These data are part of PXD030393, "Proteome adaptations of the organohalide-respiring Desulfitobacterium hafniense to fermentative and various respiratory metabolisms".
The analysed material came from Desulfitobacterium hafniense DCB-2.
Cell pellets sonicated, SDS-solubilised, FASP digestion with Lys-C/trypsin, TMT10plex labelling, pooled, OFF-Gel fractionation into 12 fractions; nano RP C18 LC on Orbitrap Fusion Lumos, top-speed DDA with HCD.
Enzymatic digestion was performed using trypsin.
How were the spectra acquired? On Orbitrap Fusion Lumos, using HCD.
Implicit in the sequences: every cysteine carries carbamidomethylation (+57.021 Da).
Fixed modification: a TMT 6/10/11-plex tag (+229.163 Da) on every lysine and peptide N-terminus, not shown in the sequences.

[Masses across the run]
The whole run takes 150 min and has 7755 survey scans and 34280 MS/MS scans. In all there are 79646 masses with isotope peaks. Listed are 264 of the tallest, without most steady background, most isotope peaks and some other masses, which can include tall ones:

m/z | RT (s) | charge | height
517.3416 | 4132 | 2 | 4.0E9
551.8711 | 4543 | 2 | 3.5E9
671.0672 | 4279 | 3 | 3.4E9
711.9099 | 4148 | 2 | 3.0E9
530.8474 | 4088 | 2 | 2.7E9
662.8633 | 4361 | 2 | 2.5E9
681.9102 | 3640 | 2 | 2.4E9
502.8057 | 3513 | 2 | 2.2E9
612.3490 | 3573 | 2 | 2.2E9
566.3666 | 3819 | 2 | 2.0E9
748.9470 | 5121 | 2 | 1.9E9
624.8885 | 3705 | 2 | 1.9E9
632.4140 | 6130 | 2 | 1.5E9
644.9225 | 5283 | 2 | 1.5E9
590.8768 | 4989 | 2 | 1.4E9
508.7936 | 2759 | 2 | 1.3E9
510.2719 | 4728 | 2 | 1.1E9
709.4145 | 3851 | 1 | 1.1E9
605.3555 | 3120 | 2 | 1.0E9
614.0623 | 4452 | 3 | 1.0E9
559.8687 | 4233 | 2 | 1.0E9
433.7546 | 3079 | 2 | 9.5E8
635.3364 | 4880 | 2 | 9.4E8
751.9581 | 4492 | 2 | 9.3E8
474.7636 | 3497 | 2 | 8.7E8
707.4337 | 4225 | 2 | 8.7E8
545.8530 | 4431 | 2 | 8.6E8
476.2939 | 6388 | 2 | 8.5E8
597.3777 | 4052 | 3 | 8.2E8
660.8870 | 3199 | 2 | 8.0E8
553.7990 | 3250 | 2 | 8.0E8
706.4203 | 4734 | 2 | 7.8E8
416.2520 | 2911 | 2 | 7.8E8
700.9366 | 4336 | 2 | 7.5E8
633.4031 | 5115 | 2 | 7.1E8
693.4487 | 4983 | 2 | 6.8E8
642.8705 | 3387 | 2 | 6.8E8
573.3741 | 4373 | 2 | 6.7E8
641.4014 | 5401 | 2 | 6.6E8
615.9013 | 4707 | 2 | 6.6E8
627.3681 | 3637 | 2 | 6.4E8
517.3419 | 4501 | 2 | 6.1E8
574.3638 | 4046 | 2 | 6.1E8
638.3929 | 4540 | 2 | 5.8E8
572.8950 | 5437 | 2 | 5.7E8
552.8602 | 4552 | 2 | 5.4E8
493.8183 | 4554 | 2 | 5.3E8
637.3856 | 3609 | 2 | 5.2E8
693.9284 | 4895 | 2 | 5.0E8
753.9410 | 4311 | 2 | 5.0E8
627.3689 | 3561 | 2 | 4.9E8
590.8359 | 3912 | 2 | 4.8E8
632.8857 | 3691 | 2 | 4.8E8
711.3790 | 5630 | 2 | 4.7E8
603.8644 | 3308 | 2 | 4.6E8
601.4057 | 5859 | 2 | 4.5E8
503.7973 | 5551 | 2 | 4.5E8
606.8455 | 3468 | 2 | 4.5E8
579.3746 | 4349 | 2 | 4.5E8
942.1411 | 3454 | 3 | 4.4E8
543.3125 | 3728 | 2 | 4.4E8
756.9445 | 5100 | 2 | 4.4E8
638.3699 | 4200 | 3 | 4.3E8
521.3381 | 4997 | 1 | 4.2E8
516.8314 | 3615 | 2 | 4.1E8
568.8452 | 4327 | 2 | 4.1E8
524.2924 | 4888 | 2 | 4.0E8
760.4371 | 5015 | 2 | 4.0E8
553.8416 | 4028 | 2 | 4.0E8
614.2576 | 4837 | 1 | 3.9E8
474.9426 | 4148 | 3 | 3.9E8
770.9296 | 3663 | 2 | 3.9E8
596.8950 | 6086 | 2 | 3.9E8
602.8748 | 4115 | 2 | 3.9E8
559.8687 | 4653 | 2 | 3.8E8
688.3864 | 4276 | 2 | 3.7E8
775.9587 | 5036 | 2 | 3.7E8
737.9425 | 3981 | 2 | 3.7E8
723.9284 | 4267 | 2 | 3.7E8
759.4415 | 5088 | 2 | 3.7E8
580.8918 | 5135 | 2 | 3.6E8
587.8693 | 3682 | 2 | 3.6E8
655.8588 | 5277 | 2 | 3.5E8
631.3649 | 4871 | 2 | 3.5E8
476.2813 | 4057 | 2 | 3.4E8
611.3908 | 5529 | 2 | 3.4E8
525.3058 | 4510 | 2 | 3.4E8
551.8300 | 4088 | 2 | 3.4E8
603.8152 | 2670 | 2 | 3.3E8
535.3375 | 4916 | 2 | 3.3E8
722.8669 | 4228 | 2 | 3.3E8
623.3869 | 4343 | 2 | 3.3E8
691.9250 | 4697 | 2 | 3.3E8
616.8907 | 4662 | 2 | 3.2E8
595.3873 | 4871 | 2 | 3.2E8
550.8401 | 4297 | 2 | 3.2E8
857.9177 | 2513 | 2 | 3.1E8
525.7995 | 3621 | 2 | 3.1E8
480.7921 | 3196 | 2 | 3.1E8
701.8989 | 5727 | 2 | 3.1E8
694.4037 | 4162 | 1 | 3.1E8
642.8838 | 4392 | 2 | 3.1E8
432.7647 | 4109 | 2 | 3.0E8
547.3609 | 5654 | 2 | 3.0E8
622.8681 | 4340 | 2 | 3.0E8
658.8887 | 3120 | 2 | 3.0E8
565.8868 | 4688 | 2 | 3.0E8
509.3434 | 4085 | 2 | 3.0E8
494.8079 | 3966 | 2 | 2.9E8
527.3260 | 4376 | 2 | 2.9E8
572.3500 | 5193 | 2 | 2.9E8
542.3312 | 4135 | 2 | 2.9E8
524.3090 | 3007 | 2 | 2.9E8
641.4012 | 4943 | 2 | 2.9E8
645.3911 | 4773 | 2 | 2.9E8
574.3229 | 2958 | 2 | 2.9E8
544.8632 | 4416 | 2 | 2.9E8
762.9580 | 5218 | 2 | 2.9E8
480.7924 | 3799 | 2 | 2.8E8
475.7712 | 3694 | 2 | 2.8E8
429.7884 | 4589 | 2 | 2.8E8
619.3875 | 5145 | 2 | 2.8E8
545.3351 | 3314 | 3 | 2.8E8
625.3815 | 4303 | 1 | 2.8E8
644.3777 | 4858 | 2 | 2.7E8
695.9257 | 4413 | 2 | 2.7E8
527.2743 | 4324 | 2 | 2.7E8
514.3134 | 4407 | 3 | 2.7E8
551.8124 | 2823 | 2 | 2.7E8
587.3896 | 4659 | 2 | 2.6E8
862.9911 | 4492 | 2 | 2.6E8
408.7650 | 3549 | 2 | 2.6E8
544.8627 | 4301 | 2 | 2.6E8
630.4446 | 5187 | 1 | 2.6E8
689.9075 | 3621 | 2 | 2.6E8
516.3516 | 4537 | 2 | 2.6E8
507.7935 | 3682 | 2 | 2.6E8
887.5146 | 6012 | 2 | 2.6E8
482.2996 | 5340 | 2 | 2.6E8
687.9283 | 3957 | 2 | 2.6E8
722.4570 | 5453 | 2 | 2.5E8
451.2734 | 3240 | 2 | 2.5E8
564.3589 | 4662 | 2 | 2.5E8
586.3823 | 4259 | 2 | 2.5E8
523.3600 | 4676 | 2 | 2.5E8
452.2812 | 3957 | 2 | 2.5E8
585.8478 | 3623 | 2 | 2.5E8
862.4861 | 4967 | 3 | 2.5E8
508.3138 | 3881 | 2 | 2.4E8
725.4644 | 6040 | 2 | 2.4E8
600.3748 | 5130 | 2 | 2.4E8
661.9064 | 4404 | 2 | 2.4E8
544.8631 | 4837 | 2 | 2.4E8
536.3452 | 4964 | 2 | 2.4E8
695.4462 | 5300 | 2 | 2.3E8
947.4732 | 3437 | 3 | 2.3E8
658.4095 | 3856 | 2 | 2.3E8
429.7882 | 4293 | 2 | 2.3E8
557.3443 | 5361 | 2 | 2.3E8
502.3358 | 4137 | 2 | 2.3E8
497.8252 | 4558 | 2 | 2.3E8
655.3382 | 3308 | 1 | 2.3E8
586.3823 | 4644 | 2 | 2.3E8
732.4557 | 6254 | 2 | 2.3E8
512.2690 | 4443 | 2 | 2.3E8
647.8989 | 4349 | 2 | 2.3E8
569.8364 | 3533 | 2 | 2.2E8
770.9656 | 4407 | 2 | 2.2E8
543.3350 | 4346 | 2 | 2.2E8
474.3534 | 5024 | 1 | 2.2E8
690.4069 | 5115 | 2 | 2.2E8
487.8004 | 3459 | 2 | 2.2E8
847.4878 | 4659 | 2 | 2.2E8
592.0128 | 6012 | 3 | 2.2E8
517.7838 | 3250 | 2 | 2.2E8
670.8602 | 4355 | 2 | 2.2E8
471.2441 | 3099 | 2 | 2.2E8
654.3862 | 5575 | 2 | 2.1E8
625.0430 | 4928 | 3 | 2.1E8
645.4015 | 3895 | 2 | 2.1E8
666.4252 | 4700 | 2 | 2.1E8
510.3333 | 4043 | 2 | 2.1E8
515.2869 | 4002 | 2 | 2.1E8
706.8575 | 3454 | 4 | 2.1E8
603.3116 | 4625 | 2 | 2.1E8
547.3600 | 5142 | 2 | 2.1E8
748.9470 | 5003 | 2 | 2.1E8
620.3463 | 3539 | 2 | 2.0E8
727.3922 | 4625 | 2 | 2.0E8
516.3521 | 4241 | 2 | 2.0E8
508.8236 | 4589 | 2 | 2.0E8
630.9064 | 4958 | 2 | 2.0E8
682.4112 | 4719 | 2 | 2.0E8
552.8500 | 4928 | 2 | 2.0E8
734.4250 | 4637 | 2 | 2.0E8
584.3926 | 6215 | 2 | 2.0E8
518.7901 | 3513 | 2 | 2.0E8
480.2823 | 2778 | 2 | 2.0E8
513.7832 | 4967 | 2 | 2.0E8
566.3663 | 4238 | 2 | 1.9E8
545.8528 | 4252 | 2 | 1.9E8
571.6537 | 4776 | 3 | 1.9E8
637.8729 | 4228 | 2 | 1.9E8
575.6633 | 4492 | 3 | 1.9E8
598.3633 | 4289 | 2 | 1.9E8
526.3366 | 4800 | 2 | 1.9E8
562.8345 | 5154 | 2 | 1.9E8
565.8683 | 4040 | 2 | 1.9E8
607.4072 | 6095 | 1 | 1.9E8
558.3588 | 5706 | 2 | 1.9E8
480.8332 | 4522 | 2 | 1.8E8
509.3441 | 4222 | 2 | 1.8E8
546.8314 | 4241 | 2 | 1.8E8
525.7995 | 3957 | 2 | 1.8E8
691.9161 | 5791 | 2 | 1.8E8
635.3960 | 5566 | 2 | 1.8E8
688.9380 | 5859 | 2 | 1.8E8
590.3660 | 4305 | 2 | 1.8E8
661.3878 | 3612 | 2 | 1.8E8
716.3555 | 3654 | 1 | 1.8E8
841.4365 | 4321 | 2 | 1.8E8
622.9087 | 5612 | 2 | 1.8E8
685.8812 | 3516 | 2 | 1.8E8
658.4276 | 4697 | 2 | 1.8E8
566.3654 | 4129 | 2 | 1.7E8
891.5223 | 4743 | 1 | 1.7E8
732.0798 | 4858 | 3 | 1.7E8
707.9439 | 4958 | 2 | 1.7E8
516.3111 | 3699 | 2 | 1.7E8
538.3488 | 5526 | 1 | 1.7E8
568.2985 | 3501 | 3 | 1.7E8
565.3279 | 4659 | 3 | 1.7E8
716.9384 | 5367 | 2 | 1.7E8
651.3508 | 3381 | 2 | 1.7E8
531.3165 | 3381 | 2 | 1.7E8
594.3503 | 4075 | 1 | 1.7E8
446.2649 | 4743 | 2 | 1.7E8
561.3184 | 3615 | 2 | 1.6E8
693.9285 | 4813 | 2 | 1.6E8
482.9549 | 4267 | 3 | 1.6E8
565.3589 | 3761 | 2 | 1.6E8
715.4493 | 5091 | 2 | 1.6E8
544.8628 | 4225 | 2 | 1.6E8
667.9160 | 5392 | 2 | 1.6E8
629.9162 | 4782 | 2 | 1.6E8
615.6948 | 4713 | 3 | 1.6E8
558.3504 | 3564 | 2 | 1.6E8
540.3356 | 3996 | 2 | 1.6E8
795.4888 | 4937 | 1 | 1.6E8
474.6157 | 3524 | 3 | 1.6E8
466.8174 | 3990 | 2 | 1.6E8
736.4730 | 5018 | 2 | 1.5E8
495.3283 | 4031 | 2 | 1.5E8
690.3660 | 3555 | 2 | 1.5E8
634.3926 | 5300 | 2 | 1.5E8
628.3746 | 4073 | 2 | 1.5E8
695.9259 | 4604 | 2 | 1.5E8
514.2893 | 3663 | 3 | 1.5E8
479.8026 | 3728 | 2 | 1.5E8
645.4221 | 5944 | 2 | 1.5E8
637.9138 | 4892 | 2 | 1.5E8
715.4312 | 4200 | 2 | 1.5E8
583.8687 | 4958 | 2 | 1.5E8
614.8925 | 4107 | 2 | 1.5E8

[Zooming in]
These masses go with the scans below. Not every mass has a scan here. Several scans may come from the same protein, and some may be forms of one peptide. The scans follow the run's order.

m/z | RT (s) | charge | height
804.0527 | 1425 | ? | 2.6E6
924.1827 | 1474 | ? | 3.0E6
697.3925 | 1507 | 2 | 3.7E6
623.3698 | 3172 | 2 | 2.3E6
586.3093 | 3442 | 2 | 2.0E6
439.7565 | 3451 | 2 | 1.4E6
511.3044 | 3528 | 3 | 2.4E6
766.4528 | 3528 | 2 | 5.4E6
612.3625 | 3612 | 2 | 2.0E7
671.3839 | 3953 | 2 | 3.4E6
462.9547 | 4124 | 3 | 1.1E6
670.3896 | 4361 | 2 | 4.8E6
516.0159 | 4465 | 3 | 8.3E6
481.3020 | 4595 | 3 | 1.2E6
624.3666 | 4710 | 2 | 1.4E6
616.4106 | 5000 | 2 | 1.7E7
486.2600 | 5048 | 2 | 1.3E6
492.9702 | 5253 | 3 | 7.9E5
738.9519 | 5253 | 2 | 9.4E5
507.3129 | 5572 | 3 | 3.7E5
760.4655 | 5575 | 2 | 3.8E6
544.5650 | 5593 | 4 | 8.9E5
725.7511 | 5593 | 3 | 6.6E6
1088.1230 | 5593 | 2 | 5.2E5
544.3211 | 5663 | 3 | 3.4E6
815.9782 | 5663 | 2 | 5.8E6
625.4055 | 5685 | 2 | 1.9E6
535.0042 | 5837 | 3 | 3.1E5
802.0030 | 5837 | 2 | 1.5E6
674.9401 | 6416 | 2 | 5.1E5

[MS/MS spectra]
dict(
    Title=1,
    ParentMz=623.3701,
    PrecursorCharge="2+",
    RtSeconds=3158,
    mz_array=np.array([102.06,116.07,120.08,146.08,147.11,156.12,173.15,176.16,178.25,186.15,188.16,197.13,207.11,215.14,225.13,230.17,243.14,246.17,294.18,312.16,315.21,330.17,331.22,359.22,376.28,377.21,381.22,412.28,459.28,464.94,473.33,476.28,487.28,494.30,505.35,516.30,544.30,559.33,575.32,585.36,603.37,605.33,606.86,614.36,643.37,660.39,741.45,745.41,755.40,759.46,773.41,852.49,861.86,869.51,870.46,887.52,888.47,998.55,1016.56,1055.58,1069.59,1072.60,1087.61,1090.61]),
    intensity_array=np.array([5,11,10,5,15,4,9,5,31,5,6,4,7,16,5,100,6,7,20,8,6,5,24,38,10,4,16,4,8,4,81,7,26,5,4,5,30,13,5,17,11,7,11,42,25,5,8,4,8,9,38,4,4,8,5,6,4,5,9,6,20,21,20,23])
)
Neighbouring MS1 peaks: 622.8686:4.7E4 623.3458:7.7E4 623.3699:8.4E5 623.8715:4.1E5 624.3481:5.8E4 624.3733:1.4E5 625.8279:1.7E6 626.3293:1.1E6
Annotated peaks: nothing assigned
Peptide call: no reliable match

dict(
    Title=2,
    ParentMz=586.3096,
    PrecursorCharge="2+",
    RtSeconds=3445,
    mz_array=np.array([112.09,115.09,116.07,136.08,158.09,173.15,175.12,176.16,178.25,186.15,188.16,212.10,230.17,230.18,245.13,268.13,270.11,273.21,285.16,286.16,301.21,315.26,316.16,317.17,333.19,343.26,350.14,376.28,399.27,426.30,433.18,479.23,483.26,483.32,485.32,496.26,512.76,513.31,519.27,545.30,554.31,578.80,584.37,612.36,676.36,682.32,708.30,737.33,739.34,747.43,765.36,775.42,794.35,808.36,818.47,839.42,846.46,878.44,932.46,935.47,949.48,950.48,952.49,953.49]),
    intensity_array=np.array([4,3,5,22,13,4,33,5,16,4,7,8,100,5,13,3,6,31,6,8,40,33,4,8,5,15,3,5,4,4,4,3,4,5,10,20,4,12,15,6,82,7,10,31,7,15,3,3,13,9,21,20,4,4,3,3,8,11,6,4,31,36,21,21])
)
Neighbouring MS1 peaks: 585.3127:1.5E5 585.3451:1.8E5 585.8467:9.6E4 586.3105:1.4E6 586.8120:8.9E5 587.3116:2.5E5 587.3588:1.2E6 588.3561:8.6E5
Annotated peaks: 112.09 imm. R-NH3 | 136.08 imm. Y | 158.09 y1-NH3 | 175.12 y1 | 230.17 intact tag | 245.13 y2-NH3 | 315.26 a1 | 316.16 y3-NH3 | 333.19 y3 | 343.26 b1 | 350.14 internal GEY | 426.30 b2-CH4SO | 479.23 y4-NH3 | 483.32 b3-CH4SO | 496.26 y4 | 554.31 p-CH4SO++ | 612.36 b4-CH4SO | 676.36 b4 | 682.32 y6 | 765.36 y7-CH4SO | 775.42 b5-CH4SO | 839.42 b5 | 846.46 b6-CH4SO
Peptide call: LM[+15.9949]GEYASR
ID confidence: very strong
Alternatives: n/a
Protein: Lipolytic protein G-D-S-L family (Dhaf_4411, B8FVL4)

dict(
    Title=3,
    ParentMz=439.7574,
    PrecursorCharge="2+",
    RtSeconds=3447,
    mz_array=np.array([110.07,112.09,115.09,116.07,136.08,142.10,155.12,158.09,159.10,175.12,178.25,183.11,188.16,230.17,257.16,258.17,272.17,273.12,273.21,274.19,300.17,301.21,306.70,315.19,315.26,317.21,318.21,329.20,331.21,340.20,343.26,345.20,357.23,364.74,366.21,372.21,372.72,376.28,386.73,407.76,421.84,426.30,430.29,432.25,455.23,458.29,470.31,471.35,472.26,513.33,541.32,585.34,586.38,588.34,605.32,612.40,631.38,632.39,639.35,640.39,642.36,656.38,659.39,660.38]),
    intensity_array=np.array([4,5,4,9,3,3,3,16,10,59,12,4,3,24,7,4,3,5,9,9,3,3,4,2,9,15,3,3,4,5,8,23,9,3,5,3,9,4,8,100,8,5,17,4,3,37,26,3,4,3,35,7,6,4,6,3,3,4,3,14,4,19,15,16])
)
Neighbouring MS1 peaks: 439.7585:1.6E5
Annotated peaks: nothing assigned
Peptide call: no peptide assigned

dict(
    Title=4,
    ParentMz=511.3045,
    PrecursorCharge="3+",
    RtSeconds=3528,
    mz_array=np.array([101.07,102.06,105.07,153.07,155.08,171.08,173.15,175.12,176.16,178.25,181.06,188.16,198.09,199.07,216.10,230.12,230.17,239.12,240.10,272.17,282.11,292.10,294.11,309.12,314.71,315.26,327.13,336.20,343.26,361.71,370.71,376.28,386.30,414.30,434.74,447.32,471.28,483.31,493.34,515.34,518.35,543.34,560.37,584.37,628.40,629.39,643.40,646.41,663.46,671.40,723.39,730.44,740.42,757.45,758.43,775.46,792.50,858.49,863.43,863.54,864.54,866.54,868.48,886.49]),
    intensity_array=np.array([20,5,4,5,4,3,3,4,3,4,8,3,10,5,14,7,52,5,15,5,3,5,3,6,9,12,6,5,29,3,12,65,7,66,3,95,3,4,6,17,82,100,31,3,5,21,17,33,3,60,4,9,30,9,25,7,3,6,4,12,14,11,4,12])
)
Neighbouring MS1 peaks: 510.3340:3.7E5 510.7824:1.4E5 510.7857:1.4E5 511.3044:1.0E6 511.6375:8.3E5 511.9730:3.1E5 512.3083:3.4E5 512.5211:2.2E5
Annotated peaks: 101.07 imm. Q | 102.06 imm. E | 198.09 internal QS-H2O | 216.10 internal QS | 230.17 intact tag | 315.26 a1 | 343.26 b1 | 376.28 y1 | 386.30 a2 | 414.30 b2 | 447.32 y2 | 515.34 a3 | 518.35 y3 | 543.34 b3 | 628.40 y4-H2O | 629.39 y4-NH3 | 643.40 a4 | 646.41 y4 | 671.40 b4 | 730.44 a5 | 740.42 b5-H2O | 757.45 y5-NH3 | 758.43 b5 | 858.49 a6 | 868.48 b6-H2O | 886.49 b6
Peptide call: LAEQSQQAAK
ID confidence: very strong
Alternatives: n/a
Protein: Methyl-accepting chemotaxis sensory transducer (Dhaf_3774, B8FRN0)

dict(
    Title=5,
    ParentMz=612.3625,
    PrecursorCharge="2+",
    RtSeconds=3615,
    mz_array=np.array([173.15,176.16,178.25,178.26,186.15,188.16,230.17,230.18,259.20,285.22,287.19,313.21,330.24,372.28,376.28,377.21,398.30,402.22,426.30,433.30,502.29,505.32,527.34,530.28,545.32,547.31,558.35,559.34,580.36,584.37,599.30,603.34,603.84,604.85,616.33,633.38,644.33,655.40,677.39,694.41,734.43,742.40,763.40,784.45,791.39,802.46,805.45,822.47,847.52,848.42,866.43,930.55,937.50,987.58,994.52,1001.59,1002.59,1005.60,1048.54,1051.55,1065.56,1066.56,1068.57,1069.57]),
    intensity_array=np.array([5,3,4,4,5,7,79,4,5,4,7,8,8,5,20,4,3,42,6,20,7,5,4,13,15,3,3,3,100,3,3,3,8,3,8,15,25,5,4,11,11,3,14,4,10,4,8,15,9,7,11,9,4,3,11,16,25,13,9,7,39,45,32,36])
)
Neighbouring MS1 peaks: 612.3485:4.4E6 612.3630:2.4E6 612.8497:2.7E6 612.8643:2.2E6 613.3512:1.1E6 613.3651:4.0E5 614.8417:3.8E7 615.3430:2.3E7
Annotated peaks: 230.17 intact tag | 376.28 y1 | 377.21 b1 | 426.30 b2-CH4SO | 505.32 y2 | 527.34 b3-CH4SO | 558.35 y3-H2O | 559.34 y3-NH3 | 580.36 p-CH4SO++ | 584.37 b4-CH4SO | 633.38 y4 | 655.40 b5-CH4SO | 734.43 y5 | 784.45 b6-CH4SO | 847.52 y6
Peptide call: M[+15.9949]LTGAEK
ID confidence: strong
Alternatives: n/a
Protein: DUF1858 domain-containing protein (Dhaf_1071, B8FZQ7)

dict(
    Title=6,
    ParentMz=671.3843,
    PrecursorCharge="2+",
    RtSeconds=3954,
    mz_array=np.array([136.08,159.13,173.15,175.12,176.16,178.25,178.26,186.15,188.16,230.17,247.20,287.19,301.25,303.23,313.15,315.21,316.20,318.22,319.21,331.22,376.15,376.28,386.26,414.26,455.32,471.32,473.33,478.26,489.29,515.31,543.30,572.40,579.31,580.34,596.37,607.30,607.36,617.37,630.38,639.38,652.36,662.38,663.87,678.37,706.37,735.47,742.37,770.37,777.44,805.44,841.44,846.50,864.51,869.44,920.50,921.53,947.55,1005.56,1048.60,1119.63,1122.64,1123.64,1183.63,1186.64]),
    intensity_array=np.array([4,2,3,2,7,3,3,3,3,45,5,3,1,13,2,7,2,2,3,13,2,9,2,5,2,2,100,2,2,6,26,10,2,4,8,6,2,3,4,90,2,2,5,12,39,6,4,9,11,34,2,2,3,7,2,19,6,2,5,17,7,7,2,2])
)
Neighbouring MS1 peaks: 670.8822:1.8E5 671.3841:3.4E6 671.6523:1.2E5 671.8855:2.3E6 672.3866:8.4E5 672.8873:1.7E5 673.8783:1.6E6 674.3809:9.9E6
Annotated peaks: 136.08 imm. Y | 230.17 intact tag | 303.23 a1 | 331.22 b1 | 376.28 y1 | 414.26 b2-CH4SO | 455.32 y2-H2O | 473.33 y2 | 478.26 b2 | 543.30 b3-CH4SO | 572.40 y3 | 579.31 a3 | 607.30 b3 | 639.38 p-CH4SO++ | 662.38 p-H2O++ | 706.37 b4-CH4SO | 735.47 y4 | 742.37 a4 | 770.37 b4 | 805.44 b5-CH4SO | 841.44 a5 | 846.50 y5-H2O | 864.51 y5 | 869.44 b5 | 947.55 y6-CH4SO
Peptide call: TM[+15.9949]EYVPK
ID confidence: very strong
Alternatives: n/a
Protein: 3-hydroxyacyl-CoA dehydrogenase NAD-binding (Dhaf_4532, B8FWN5)

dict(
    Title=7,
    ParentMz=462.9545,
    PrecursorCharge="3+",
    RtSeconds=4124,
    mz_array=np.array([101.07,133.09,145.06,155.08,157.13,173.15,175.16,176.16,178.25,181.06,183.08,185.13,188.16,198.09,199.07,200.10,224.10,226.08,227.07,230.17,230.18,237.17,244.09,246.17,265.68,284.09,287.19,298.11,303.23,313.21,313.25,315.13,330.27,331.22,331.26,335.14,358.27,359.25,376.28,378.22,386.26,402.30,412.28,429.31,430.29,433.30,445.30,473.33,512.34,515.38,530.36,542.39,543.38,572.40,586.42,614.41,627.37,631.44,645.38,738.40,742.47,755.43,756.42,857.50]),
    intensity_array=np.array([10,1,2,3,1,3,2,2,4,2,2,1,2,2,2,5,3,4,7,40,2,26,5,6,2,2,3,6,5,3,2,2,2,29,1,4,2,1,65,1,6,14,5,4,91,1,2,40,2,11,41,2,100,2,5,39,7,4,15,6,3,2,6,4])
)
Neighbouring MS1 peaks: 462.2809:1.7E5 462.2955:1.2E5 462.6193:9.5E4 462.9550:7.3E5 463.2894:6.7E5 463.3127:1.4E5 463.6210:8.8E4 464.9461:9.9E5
Annotated peaks: 101.07 imm. Q | 155.08 internal GP | 157.13 internal LA-CO | 185.13 internal LA | 200.10 internal AQ | 230.17 intact tag | 237.17 y2++ | 244.09 internal QD | 265.68 y3++ | 303.23 a1 | 315.13 internal AQD | 331.22 b1 | 358.27 y1-H2O | 359.25 y1-NH3 | 376.28 y1 | 378.22 y5-H2O++ | 402.30 a2 | 412.28 b2-H2O | 430.29 b2 | 473.33 y2 | 512.34 y3-H2O | 515.38 a3 | 530.36 y3 | 543.38 b3 | 586.42 a4 | 614.41 b4 | 627.37 y4-H2O | 645.38 y4 | 742.47 b5 | 755.43 y5-H2O | 756.42 y5-NH3 | 857.50 b6
Peptide call: TVLAQDGPK
ID confidence: very strong
Alternatives: n/a
Protein: Methyl-accepting chemotaxis sensory transducer (Dhaf_3774, B8FRN0)

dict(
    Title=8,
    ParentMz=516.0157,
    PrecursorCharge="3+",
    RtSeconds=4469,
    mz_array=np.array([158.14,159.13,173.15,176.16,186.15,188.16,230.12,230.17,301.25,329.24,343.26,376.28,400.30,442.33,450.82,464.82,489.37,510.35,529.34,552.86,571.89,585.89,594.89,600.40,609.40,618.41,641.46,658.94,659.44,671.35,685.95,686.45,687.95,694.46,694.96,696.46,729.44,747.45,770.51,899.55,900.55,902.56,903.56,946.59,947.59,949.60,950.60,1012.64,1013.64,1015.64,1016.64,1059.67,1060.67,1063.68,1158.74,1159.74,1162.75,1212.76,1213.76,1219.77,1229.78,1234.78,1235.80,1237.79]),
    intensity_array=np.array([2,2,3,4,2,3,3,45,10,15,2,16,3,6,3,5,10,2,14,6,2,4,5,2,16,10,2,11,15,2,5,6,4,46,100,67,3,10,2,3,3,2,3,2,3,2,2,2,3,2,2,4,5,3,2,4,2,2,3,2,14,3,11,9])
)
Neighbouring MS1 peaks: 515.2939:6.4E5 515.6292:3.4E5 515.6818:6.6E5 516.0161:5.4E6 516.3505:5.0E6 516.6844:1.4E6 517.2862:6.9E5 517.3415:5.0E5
Annotated peaks: 230.17 intact tag | 301.25 a1 | 329.24 b1 | 376.28 y1 | 400.30 b3++ | 442.33 b2 | 464.82 b4++ | 489.37 y2 | 529.34 b5++ | 552.86 y5++ | 585.89 b6++ | 600.40 y3-H2O | 609.40 y6++ | 618.41 y3 | 729.44 y4-H2O | 747.45 y4
Peptide call: VLKEEIK
ID confidence: very strong
Alternatives: n/a
Protein: Bifunctional protein FolD 2 (folD2, Q24UZ7)

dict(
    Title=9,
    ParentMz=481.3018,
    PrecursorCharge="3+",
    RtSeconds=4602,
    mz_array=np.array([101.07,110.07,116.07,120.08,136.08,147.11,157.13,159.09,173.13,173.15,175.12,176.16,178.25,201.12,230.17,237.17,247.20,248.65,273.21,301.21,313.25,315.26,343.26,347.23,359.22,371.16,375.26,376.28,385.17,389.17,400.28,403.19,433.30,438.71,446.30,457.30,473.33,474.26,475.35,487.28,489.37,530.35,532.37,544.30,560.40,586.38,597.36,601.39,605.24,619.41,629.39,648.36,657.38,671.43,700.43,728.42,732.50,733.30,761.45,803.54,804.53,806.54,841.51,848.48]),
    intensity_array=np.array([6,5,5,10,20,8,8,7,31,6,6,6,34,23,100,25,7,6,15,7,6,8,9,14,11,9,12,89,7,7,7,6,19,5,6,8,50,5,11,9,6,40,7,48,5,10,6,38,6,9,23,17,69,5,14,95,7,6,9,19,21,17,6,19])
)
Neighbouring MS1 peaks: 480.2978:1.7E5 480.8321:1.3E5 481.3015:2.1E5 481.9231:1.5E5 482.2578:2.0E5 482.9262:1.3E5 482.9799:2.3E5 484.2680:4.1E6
Annotated peaks: 101.07 imm. Q | 230.17 intact tag | 237.17 y2++ | 359.22 b1 | 376.28 y1 | 473.33 y2 | 487.28 b2 | 530.35 y3 | 544.30 b3 | 601.39 y4 | 629.39 a4 | 657.38 b4 | 700.43 a5 | 728.42 b5 | 841.51 b6
Peptide call: EQGLAIAGPK
ID confidence: very strong
Alternatives: n/a
Protein: tRNA 2-selenouridine synthase (Dhaf_3130, B8G092)

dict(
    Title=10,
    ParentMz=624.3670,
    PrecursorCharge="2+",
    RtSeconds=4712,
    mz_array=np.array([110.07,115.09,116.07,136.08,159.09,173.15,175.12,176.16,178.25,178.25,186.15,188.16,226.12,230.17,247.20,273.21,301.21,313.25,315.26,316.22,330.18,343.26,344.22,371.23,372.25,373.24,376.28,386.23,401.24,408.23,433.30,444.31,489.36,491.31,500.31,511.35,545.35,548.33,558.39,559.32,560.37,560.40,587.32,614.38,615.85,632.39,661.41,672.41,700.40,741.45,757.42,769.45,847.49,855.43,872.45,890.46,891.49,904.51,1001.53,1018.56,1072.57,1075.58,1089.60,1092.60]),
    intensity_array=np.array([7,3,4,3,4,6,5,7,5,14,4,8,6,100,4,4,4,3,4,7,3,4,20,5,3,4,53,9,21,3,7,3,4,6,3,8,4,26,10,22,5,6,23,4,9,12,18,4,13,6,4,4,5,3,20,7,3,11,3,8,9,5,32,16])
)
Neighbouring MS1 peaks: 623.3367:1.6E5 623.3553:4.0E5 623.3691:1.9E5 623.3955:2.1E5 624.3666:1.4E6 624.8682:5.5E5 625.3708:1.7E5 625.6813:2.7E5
Annotated peaks: 159.09 imm. W | 230.17 intact tag | 316.22 a1 | 344.22 b1 | 373.24 a2 | 376.28 y1 | 401.24 b2 | 491.31 y2 | 548.33 y3 | 559.32 a3 | 587.32 b3 | 615.85 p-NH3++ | 661.41 y4 | 672.41 a4 | 700.40 b4 | 757.42 b5 | 847.49 y5 | 855.43 b6-NH3 | 872.45 b6 | 904.51 y6
Peptide call: NGWLGDK
ID confidence: very strong
Alternatives: n/a
Protein: 3-hydroxyacyl-CoA dehydrogenase NAD-binding (Dhaf_4532, B8FWN5)

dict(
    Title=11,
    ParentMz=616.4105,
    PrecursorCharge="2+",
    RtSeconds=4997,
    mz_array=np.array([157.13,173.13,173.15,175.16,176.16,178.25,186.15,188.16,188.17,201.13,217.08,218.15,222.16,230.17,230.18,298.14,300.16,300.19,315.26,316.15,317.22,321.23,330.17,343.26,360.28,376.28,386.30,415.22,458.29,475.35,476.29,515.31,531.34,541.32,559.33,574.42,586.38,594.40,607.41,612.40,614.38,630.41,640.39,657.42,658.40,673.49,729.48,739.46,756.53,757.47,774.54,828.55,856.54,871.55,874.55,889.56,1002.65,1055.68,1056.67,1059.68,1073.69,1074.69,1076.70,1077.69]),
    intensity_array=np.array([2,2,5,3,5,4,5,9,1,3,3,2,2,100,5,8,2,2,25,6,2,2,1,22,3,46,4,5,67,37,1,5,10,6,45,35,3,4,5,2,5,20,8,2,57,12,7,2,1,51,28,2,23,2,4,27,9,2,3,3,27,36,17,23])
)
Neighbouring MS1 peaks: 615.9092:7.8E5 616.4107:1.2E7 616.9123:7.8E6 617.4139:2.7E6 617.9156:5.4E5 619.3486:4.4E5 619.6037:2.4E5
Annotated peaks: 173.13 internal TV-CO | 201.13 internal TV | 217.08 internal DT | 230.17 intact tag | 298.14 internal DTV-H2O | 300.19 internal TVV | 315.26 a1 | 316.15 internal DTV | 343.26 b1 | 376.28 y1 | 415.22 internal DTVV | 458.29 b2 | 475.35 y2 | 531.34 a3 | 541.32 b3-H2O | 559.33 b3 | 574.42 y3 | 607.41 p-H2O++ | 630.41 a4 | 640.39 b4-H2O | 658.40 b4 | 673.49 y4 | 729.48 a5 | 739.46 b5-H2O | 756.53 y5-H2O | 757.47 b5 | 774.54 y5 | 828.55 a6 | 856.54 b6 | 871.55 y6-H2O | 889.56 y6
Peptide call: IDTVVVK
ID confidence: very strong
Alternatives: n/a
Protein: Methyl-accepting chemotaxis sensory transducer (Dhaf_3774, B8FRN0)

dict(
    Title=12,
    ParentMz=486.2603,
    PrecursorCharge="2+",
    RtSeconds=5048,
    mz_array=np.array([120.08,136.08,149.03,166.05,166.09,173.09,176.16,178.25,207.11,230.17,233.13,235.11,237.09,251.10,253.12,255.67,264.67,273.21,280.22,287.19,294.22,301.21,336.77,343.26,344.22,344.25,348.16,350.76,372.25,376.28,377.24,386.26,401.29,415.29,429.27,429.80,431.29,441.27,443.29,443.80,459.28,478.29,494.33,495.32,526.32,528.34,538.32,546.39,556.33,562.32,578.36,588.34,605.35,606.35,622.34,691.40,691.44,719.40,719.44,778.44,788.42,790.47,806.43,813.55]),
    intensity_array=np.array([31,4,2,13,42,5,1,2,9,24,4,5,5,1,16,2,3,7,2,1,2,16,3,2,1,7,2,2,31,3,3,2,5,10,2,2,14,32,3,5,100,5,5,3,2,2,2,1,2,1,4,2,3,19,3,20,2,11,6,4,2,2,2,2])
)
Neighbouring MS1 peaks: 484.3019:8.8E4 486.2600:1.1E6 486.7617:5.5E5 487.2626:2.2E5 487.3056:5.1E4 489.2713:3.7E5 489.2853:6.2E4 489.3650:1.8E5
Annotated peaks: 120.08 imm. F | 136.08 imm. Y | 166.09 y1 | 230.17 intact tag | 235.11 y2-H2O | 251.10 internal YS | 253.12 y2 | 273.21 a1 | 301.21 b1 | 344.25 a2 | 348.16 internal SPY | 372.25 b2 | 431.29 a3 | 441.27 b3-H2O | 459.28 b3 | 528.34 a4 | 538.32 b4-H2O | 556.33 b4 | 691.40 a5 | 719.40 b5 | 778.44 a6 | 788.42 b6-H2O | 806.43 b6
Peptide call: AASPYSF
ID confidence: very strong
Alternatives: n/a
Protein: 3-hydroxyacyl-CoA dehydrogenase NAD-binding (Dhaf_4532, B8FWN5)

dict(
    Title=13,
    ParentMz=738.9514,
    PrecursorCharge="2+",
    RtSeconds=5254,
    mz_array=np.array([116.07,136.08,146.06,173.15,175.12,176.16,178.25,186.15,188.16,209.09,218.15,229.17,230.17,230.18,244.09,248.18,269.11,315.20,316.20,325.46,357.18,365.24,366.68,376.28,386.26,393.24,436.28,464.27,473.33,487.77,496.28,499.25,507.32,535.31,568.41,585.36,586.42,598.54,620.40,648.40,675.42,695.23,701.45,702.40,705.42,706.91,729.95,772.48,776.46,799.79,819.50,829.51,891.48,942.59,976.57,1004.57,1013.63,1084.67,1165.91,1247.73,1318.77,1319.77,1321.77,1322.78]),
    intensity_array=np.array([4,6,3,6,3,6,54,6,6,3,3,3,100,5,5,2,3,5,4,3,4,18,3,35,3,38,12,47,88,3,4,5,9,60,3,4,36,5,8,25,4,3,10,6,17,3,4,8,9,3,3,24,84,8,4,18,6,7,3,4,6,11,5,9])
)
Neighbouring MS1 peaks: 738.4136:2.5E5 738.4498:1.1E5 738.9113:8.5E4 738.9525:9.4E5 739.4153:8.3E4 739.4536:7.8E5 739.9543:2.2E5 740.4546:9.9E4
Annotated peaks: 136.08 imm. Y | 230.17 intact tag | 244.09 internal GAD | 357.18 internal IGAD | 365.24 a1 | 376.28 y1 | 393.24 b1 | 436.28 a2 | 464.27 b2 | 473.33 y2 | 507.32 y8++ | 535.31 b3 | 568.41 y3-H2O | 586.42 y3 | 620.40 a4 | 648.40 b4 | 701.45 y4 | 705.42 b5 | 729.95 p-H2O++ | 772.48 y5 | 776.46 b6 | 829.51 y6 | 891.48 b7 | 942.59 y7 | 976.57 a8 | 1004.57 b8 | 1013.63 y8 | 1084.67 y9
Peptide call: YAAIGADLPK
ID confidence: very strong
Alternatives: n/a
Protein: ATP-dependent zinc metalloprotease FtsH (ftsH, B8G231)

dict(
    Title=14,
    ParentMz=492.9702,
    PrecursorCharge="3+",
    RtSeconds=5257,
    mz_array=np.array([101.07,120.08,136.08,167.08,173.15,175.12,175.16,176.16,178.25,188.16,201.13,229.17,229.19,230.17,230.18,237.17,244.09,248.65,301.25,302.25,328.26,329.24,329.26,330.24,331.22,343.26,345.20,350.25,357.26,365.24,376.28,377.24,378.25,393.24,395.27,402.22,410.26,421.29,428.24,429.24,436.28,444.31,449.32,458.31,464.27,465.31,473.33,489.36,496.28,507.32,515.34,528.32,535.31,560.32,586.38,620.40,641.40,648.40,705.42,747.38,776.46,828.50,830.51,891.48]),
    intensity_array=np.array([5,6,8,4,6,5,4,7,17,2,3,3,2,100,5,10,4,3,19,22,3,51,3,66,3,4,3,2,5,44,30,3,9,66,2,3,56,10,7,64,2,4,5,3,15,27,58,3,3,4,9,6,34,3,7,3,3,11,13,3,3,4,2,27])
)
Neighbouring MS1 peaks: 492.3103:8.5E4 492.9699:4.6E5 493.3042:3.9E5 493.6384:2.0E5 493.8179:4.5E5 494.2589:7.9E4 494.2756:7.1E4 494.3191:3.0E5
Same neutral mass as scan 13, in a different charge state and at about the same time. Shared peaks include that scan's b3, b4, b5, b6, b7, y1, y2 and y8++.
Annotated peaks: 136.08 imm. Y | 230.17 intact tag | 237.17 y2++ | 244.09 internal GAD | 365.24 a1 | 376.28 y1 | 393.24 b1 | 436.28 a2 | 464.27 b2 | 473.33 y2 | 507.32 y8++ | 535.31 b3 | 620.40 a4 | 648.40 b4 | 705.42 b5 | 776.46 b6 | 891.48 b7
Peptide call: YAAIGADLPK
ID confidence: very strong
Alternatives: n/a
Protein: ATP-dependent zinc metalloprotease FtsH (ftsH, B8G231)

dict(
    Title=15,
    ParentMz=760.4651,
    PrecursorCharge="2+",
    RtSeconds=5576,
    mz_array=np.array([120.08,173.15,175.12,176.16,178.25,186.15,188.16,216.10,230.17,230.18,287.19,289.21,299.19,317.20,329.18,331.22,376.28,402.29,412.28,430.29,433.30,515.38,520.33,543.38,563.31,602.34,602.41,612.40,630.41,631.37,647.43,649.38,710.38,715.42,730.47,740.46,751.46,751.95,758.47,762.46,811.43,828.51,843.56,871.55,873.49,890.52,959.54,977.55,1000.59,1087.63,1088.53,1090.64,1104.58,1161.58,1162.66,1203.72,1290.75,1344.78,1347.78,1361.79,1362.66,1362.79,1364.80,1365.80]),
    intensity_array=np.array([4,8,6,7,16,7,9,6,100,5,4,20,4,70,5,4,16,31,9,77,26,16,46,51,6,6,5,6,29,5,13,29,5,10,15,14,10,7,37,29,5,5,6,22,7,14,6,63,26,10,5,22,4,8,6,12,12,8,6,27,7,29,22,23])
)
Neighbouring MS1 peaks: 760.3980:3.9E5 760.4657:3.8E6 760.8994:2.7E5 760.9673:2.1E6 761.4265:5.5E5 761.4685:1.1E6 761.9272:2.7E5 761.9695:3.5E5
Annotated peaks: 216.10 internal SQ | 230.17 intact tag | 289.21 a1 | 317.20 b1 | 329.18 internal ISQ | 376.28 y1 | 402.29 a2 | 412.28 b2-H2O | 430.29 b2 | 433.30 y2 | 515.38 a3 | 520.33 y3 | 543.38 b3 | 602.41 a4 | 612.40 b4-H2O | 630.41 b4 | 631.37 y4-H2O | 649.38 y4 | 730.47 a5 | 740.46 b5-H2O | 751.46 p-H2O++ | 751.95 p-NH3++ | 758.47 b5 | 762.46 y5 | 843.56 a6 | 871.55 b6 | 873.49 y6-NH3 | 890.52 y6 | 959.54 y7-H2O | 977.55 y7 | 1000.59 b7 | 1087.63 b8 | 1090.64 y8 | 1203.72 y9
Peptide call: SLISQLESGK
ID confidence: very strong
Alternatives: n/a
Protein: Transcriptional regulator, XRE family (Dhaf_4441, B8FVP4)
Further peaks fit a co-eluting peptide: SVGELLQNQFR (2+, m/z 760.43): 175.12 y1 | 602.34 b4 | 715.42 b5 | 828.51 b6 | 1104.58 y9

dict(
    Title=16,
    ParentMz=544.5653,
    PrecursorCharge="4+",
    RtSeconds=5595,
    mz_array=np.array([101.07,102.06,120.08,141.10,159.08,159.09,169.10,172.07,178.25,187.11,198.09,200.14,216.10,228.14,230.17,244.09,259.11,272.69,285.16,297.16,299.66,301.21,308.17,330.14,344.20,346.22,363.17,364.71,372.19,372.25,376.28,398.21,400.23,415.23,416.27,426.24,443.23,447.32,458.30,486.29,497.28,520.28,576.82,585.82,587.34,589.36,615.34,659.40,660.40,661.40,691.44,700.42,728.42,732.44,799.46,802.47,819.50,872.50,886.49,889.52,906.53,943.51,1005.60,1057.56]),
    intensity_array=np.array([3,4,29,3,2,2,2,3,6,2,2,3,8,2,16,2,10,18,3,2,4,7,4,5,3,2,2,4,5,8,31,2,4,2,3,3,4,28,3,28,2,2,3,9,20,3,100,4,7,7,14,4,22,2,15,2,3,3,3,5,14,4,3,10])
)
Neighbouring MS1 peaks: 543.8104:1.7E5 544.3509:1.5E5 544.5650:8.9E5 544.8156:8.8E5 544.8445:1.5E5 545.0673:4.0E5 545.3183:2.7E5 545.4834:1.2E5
Annotated peaks: 101.07 imm. Q | 102.06 imm. E | 120.08 imm. F | 141.10 internal PA-CO | 159.08 internal AS | 169.10 internal PA | 172.07 internal GN | 187.11 internal VS | 198.09 internal SQ-H2O | 200.14 internal NL-CO | 216.10 internal SQ | 228.14 internal NL | 230.17 intact tag | 244.09 internal NE | 259.11 internal SGN | 272.69 y3++ | 285.16 internal GNL | 301.21 b1 | 330.14 internal ASGN | 346.22 y4++ | 363.17 internal SQF | 372.19 internal SGNL | 372.25 b2 | 376.28 y1 | 447.32 y2 | 458.30 a3 | 486.29 b3 | 587.34 a4 | 615.34 b4 | 691.44 y4 | 700.42 a5 | 728.42 b5 | 799.46 b6 | 802.47 y5-NH3 | 819.50 y5 | 886.49 b7 | 906.53 y6 | 943.51 b8 | 1005.60 y7 | 1057.56 b9
Peptide call: AANEIASGNLVSQFPAK
ID confidence: very strong
Alternatives: n/a
Protein: Methyl-accepting chemotaxis sensory transducer (Dhaf_3774, B8FRN0)

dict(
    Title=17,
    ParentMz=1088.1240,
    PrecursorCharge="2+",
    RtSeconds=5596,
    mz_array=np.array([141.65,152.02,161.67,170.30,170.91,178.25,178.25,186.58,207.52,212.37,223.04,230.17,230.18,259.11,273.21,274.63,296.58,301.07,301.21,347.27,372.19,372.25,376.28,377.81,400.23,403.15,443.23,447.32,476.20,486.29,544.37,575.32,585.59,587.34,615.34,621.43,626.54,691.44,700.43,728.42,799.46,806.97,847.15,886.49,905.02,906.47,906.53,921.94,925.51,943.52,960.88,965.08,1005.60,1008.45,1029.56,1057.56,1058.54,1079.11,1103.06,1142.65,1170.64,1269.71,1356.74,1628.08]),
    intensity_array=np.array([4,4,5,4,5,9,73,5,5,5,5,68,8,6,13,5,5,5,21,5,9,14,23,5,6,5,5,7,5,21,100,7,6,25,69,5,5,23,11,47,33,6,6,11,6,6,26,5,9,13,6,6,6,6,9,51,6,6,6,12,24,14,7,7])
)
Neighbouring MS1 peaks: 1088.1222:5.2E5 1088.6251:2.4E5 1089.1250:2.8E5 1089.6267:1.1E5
The same neutral mass as scan 16, at another charge and at about the same time. Shared peaks include that scan's b7, b8, b9, y1, y2, y4, y6 and y7.
Annotated peaks: 230.17 intact tag | 259.11 internal SGN | 273.21 a1 | 301.21 b1 | 372.19 internal SGNL | 372.25 b2 | 376.28 y1 | 447.32 y2 | 486.29 b3 | 544.37 y3 | 587.34 a4 | 615.34 b4 | 691.44 y4 | 700.43 a5 | 728.42 b5 | 799.46 b6 | 886.49 b7 | 906.53 y6 | 925.51 b8-H2O | 943.52 b8 | 1005.60 y7 | 1029.56 a9 | 1057.56 b9 | 1079.11 p-H2O++ | 1142.65 a10 | 1170.64 b10 | 1269.71 b11 | 1356.74 b12
Peptide call: AANEIASGNLVSQFPAK
ID confidence: very strong
Alternatives: n/a
Protein: Methyl-accepting chemotaxis sensory transducer (Dhaf_3774, B8FRN0)

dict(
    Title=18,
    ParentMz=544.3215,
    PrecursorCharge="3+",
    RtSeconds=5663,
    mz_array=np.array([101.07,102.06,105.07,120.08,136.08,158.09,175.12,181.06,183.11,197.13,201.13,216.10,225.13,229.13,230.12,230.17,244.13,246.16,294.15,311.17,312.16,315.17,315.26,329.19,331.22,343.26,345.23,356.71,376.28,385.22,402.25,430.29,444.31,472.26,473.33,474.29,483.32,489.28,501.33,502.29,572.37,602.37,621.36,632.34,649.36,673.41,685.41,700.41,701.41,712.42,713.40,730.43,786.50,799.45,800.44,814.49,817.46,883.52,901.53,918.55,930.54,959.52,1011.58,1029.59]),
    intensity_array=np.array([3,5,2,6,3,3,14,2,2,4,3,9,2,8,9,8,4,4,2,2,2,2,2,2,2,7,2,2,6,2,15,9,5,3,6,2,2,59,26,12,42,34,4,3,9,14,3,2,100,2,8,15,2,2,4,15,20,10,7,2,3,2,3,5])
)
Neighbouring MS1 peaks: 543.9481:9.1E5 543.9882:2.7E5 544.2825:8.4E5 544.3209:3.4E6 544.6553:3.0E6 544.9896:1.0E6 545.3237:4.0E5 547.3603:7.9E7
Annotated peaks: 101.07 imm. Q | 102.06 imm. E | 158.09 y1-NH3 | 175.12 y1 | 183.11 internal LS-H2O | 201.13 internal LS | 216.10 internal SQ | 229.13 y2-NH3 | 230.12 internal SAA | 230.17 intact tag | 244.13 internal SGV | 246.16 y2 | 311.17 internal LSQ-H2O | 315.17 internal SGVA | 315.26 a1 | 329.19 internal LSQ | 343.26 b1 | 345.23 y3 | 356.71 y7-H2O++ | 385.22 y4-NH3 | 402.25 y4 | 430.29 b2 | 472.26 y5-NH3 | 473.33 a3 | 483.32 b3-H2O | 489.28 y5 | 501.33 b3 | 572.37 b4 | 602.37 y6 | 673.41 a5 | 701.41 b5 | 712.42 y7-H2O | 713.40 y7-NH3 | 730.43 y7 | 786.50 a6 | 799.45 y8-H2O | 800.44 y8-NH3 | 814.49 b6 | 817.46 y8 | 883.52 b7-H2O | 901.53 b7 | 930.54 y9 | 1011.58 b8-H2O | 1029.59 b8
Peptide call: LSAAELSQISGVAR
ID confidence: very strong
Alternatives: n/a
Protein: Transcriptional regulator, XRE family (Dhaf_4441, B8FVP4)

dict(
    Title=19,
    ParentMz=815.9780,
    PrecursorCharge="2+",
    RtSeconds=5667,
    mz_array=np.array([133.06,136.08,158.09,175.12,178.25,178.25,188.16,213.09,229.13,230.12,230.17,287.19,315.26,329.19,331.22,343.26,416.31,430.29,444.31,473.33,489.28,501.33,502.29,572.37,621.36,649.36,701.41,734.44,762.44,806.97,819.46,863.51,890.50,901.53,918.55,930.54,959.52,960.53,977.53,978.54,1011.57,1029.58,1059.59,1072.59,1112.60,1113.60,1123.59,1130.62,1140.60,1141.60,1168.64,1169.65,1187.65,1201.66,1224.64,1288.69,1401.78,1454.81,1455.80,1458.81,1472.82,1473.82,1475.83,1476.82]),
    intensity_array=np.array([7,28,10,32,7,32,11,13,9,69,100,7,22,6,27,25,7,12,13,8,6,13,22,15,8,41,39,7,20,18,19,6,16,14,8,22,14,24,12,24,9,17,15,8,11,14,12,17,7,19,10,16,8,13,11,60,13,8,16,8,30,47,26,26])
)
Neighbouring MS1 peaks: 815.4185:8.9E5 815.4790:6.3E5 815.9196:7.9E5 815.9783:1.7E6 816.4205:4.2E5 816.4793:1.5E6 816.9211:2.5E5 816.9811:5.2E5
The same neutral mass as scan 18, in a different charge state and at about the same time. Recurring here: that scan's b3, b4, b5, b7, b8, y1, y5 and y9.
Annotated peaks: 158.09 y1-NH3 | 175.12 y1 | 229.13 y2-NH3 | 230.12 internal SAA | 230.17 intact tag | 315.26 a1 | 329.19 internal LSQ | 343.26 b1 | 430.29 b2 | 473.33 a3 | 489.28 y5 | 501.33 b3 | 572.37 b4 | 701.41 b5 | 806.97 p-H2O++ | 901.53 b7 | 930.54 y9 | 1011.57 b8-H2O | 1029.58 b8 | 1059.59 y10 | 1112.60 y11-H2O | 1113.60 y11-NH3 | 1130.62 y11 | 1201.66 y12 | 1288.69 y13
Peptide call: LSAAELSQISGVAR
ID confidence: very strong
Alternatives: n/a
Protein: Transcriptional regulator, XRE family (Dhaf_4441, B8FVP4)

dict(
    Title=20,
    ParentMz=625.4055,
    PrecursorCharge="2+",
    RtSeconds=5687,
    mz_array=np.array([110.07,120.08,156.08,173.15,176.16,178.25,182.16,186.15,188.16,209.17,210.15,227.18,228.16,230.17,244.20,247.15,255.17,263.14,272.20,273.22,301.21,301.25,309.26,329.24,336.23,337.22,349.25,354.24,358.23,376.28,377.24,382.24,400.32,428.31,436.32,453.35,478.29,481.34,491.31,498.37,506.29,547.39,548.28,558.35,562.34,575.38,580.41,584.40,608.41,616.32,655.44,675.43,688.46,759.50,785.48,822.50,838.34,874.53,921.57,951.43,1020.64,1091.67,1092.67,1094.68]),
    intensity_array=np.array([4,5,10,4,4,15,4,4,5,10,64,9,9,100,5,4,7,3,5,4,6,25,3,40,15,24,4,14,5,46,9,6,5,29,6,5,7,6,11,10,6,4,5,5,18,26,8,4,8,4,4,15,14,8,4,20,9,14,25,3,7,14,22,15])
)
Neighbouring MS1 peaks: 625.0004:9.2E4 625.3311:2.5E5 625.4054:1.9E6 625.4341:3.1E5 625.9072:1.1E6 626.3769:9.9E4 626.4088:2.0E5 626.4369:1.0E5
Annotated peaks: 120.08 imm. F | 230.17 intact tag | 301.25 a1 | 329.24 b1 | 376.28 y1 | 400.32 a2 | 428.31 b2 | 491.31 y2 | 547.39 a3 | 562.34 y3 | 575.38 b3 | 675.43 y4 | 688.46 b4 | 759.50 b5 | 822.50 y5 | 874.53 b6 | 921.57 y6
Peptide call: VVFLADK
ID confidence: very strong
Alternatives: n/a
Protein: bis(5'-nucleosyl)-tetraphosphatase (symmetrical) (Dhaf_3989, B8FSY6)

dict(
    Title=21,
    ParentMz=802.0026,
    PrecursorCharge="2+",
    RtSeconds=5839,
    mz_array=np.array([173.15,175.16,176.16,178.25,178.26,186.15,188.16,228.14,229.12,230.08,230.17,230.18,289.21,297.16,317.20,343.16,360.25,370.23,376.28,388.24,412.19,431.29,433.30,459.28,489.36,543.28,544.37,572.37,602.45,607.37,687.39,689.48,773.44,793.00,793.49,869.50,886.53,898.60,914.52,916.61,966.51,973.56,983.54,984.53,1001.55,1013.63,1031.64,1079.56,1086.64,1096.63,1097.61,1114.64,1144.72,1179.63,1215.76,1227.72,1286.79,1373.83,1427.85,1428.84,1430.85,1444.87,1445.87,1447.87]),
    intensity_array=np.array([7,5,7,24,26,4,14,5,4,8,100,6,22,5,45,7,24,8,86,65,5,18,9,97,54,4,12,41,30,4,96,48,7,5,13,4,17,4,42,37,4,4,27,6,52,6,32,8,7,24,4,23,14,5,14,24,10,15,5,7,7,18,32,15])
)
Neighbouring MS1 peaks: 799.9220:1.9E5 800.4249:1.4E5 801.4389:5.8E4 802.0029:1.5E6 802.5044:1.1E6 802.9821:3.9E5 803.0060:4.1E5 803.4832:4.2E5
Annotated peaks: 228.14 internal NL | 229.12 internal ID | 230.08 internal DN | 230.17 intact tag | 289.21 a1 | 317.20 b1 | 343.16 internal IDN | 360.25 a2 | 370.23 b2-H2O | 376.28 y1 | 388.24 b2 | 431.29 a3 | 459.28 b3 | 489.36 y2 | 544.37 a4 | 572.37 b4 | 602.45 y3 | 687.39 b5 | 689.48 y4 | 793.00 p-H2O++ | 793.49 p-NH3++ | 886.53 a7 | 898.60 y6-H2O | 914.52 b7 | 916.61 y6 | 973.56 a8 | 983.54 b8-H2O | 984.53 b8-NH3 | 1001.55 b8 | 1013.63 y7-H2O | 1031.64 y7 | 1086.64 a9 | 1096.63 b9-H2O | 1097.61 b9-NH3 | 1114.64 b9 | 1144.72 y8 | 1215.76 y9 | 1227.72 b10 | 1286.79 y10
Peptide call: SAAIDNLSLIK
ID confidence: very strong
Alternatives: n/a
Protein: Methyl-accepting chemotaxis sensory transducer (Dhaf_3774, B8FRN0)

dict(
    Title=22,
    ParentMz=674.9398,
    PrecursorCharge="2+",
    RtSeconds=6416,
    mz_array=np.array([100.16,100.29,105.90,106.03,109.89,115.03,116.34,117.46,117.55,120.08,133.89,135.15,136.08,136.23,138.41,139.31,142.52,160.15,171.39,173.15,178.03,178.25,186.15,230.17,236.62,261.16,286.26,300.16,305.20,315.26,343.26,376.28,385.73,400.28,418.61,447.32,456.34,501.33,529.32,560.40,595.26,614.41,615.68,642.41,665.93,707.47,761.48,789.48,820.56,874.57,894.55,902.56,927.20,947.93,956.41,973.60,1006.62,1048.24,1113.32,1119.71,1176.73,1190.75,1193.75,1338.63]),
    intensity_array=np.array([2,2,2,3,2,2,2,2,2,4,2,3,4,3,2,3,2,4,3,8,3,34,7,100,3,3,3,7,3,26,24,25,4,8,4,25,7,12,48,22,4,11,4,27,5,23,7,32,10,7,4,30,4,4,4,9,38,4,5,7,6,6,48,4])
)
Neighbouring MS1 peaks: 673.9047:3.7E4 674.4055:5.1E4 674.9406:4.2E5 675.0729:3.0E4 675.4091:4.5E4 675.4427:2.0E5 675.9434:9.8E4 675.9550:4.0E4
Annotated peaks: 120.08 imm. F | 230.17 intact tag | 261.16 internal IF | 300.16 internal GEI | 315.26 a1 | 343.26 b1 | 376.28 y1 | 400.28 b2 | 447.32 y2 | 501.33 a3 | 529.32 b3 | 560.40 y3 | 614.41 a4 | 642.41 b4 | 665.93 p-H2O++ | 707.47 y4 | 761.48 a5 | 789.48 b5 | 820.56 y5 | 874.57 a6 | 902.56 b6 | 973.60 b7 | 1006.62 y7
Peptide call: IGEIFLAK
ID confidence: very strong
Alternatives: n/a
Protein: Methyltransferase type 11 domain-containing protein (Dhaf_0890, B8FX67)

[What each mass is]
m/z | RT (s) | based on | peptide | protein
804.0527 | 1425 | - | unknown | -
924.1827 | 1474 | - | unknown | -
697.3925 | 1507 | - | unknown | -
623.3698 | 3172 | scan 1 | unknown | -
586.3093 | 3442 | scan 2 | LM[+15.9949]GEYASR | Lipolytic protein G-D-S-L family (B8FVL4)
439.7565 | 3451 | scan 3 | unknown | -
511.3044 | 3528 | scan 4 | LAEQSQQAAK | Methyl-accepting chemotaxis sensory transducer (B8FRN0)
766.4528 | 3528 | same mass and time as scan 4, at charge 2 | LAEQSQQAAK | Methyl-accepting chemotaxis sensory transducer (B8FRN0)
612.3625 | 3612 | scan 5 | M[+15.9949]LTGAEK | DUF1858 domain-containing protein (B8FZQ7)
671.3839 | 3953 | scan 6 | TM[+15.9949]EYVPK | 3-hydroxyacyl-CoA dehydrogenase NAD-binding (B8FWN5)
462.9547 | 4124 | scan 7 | TVLAQDGPK | Methyl-accepting chemotaxis sensory transducer (B8FRN0)
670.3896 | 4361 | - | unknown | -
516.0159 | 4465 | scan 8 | VLKEEIK | folD2
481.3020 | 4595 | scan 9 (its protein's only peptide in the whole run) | EQGLAIAGPK | tRNA 2-selenouridine synthase (B8G092) (rests on one peptide)
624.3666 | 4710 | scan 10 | NGWLGDK | 3-hydroxyacyl-CoA dehydrogenase NAD-binding (B8FWN5)
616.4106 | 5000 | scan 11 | IDTVVVK | Methyl-accepting chemotaxis sensory transducer (B8FRN0)
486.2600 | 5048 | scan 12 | AASPYSF | 3-hydroxyacyl-CoA dehydrogenase NAD-binding (B8FWN5)
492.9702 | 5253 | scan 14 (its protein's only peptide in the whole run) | YAAIGADLPK | ftsH (rests on one peptide)
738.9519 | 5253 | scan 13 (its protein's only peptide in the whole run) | YAAIGADLPK | ftsH (rests on one peptide)
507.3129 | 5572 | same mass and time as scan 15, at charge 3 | SLISQLESGK | Transcriptional regulator, XRE family (B8FVP4)
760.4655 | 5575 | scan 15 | SLISQLESGK | Transcriptional regulator, XRE family (B8FVP4)
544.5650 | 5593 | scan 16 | AANEIASGNLVSQFPAK | Methyl-accepting chemotaxis sensory transducer (B8FRN0)
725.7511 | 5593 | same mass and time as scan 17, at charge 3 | AANEIASGNLVSQFPAK | Methyl-accepting chemotaxis sensory transducer (B8FRN0)
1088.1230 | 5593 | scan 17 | AANEIASGNLVSQFPAK | Methyl-accepting chemotaxis sensory transducer (B8FRN0)
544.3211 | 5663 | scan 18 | LSAAELSQISGVAR | Transcriptional regulator, XRE family (B8FVP4)
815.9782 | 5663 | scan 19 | LSAAELSQISGVAR | Transcriptional regulator, XRE family (B8FVP4)
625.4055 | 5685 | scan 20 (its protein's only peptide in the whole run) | VVFLADK | bis(5'-nucleosyl)-tetraphosphatase (symmetrical) (B8FSY6) (rests on one peptide)
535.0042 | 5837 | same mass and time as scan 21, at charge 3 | SAAIDNLSLIK | Methyl-accepting chemotaxis sensory transducer (B8FRN0)
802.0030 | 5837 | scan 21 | SAAIDNLSLIK | Methyl-accepting chemotaxis sensory transducer (B8FRN0)
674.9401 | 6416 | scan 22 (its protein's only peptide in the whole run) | IGEIFLAK | Methyltransferase type 11 domain-containing protein (B8FX67) (rests on one peptide)

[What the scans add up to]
- Scans 4, 7, 11, 16, 17 and 21: 5 peptides of Methyl-accepting chemotaxis sensory transducer (Dhaf_3774, B8FRN0). These scans cover residues 147-155, 161-171, 225-241, 358-364 and 434-443 of its 574 residues.
- Scans 6, 10 and 12: 3 peptides of 3-hydroxyacyl-CoA dehydrogenase NAD-binding (Dhaf_4532, B8FWN5). These scans cover residues 290-296, 320-326 and 459-465 of its 795 residues.
- Scans 15, 18 and 19: 2 peptides of Transcriptional regulator, XRE family (Dhaf_4441, B8FVP4). These scans cover residues 17-40 of its 123 residues.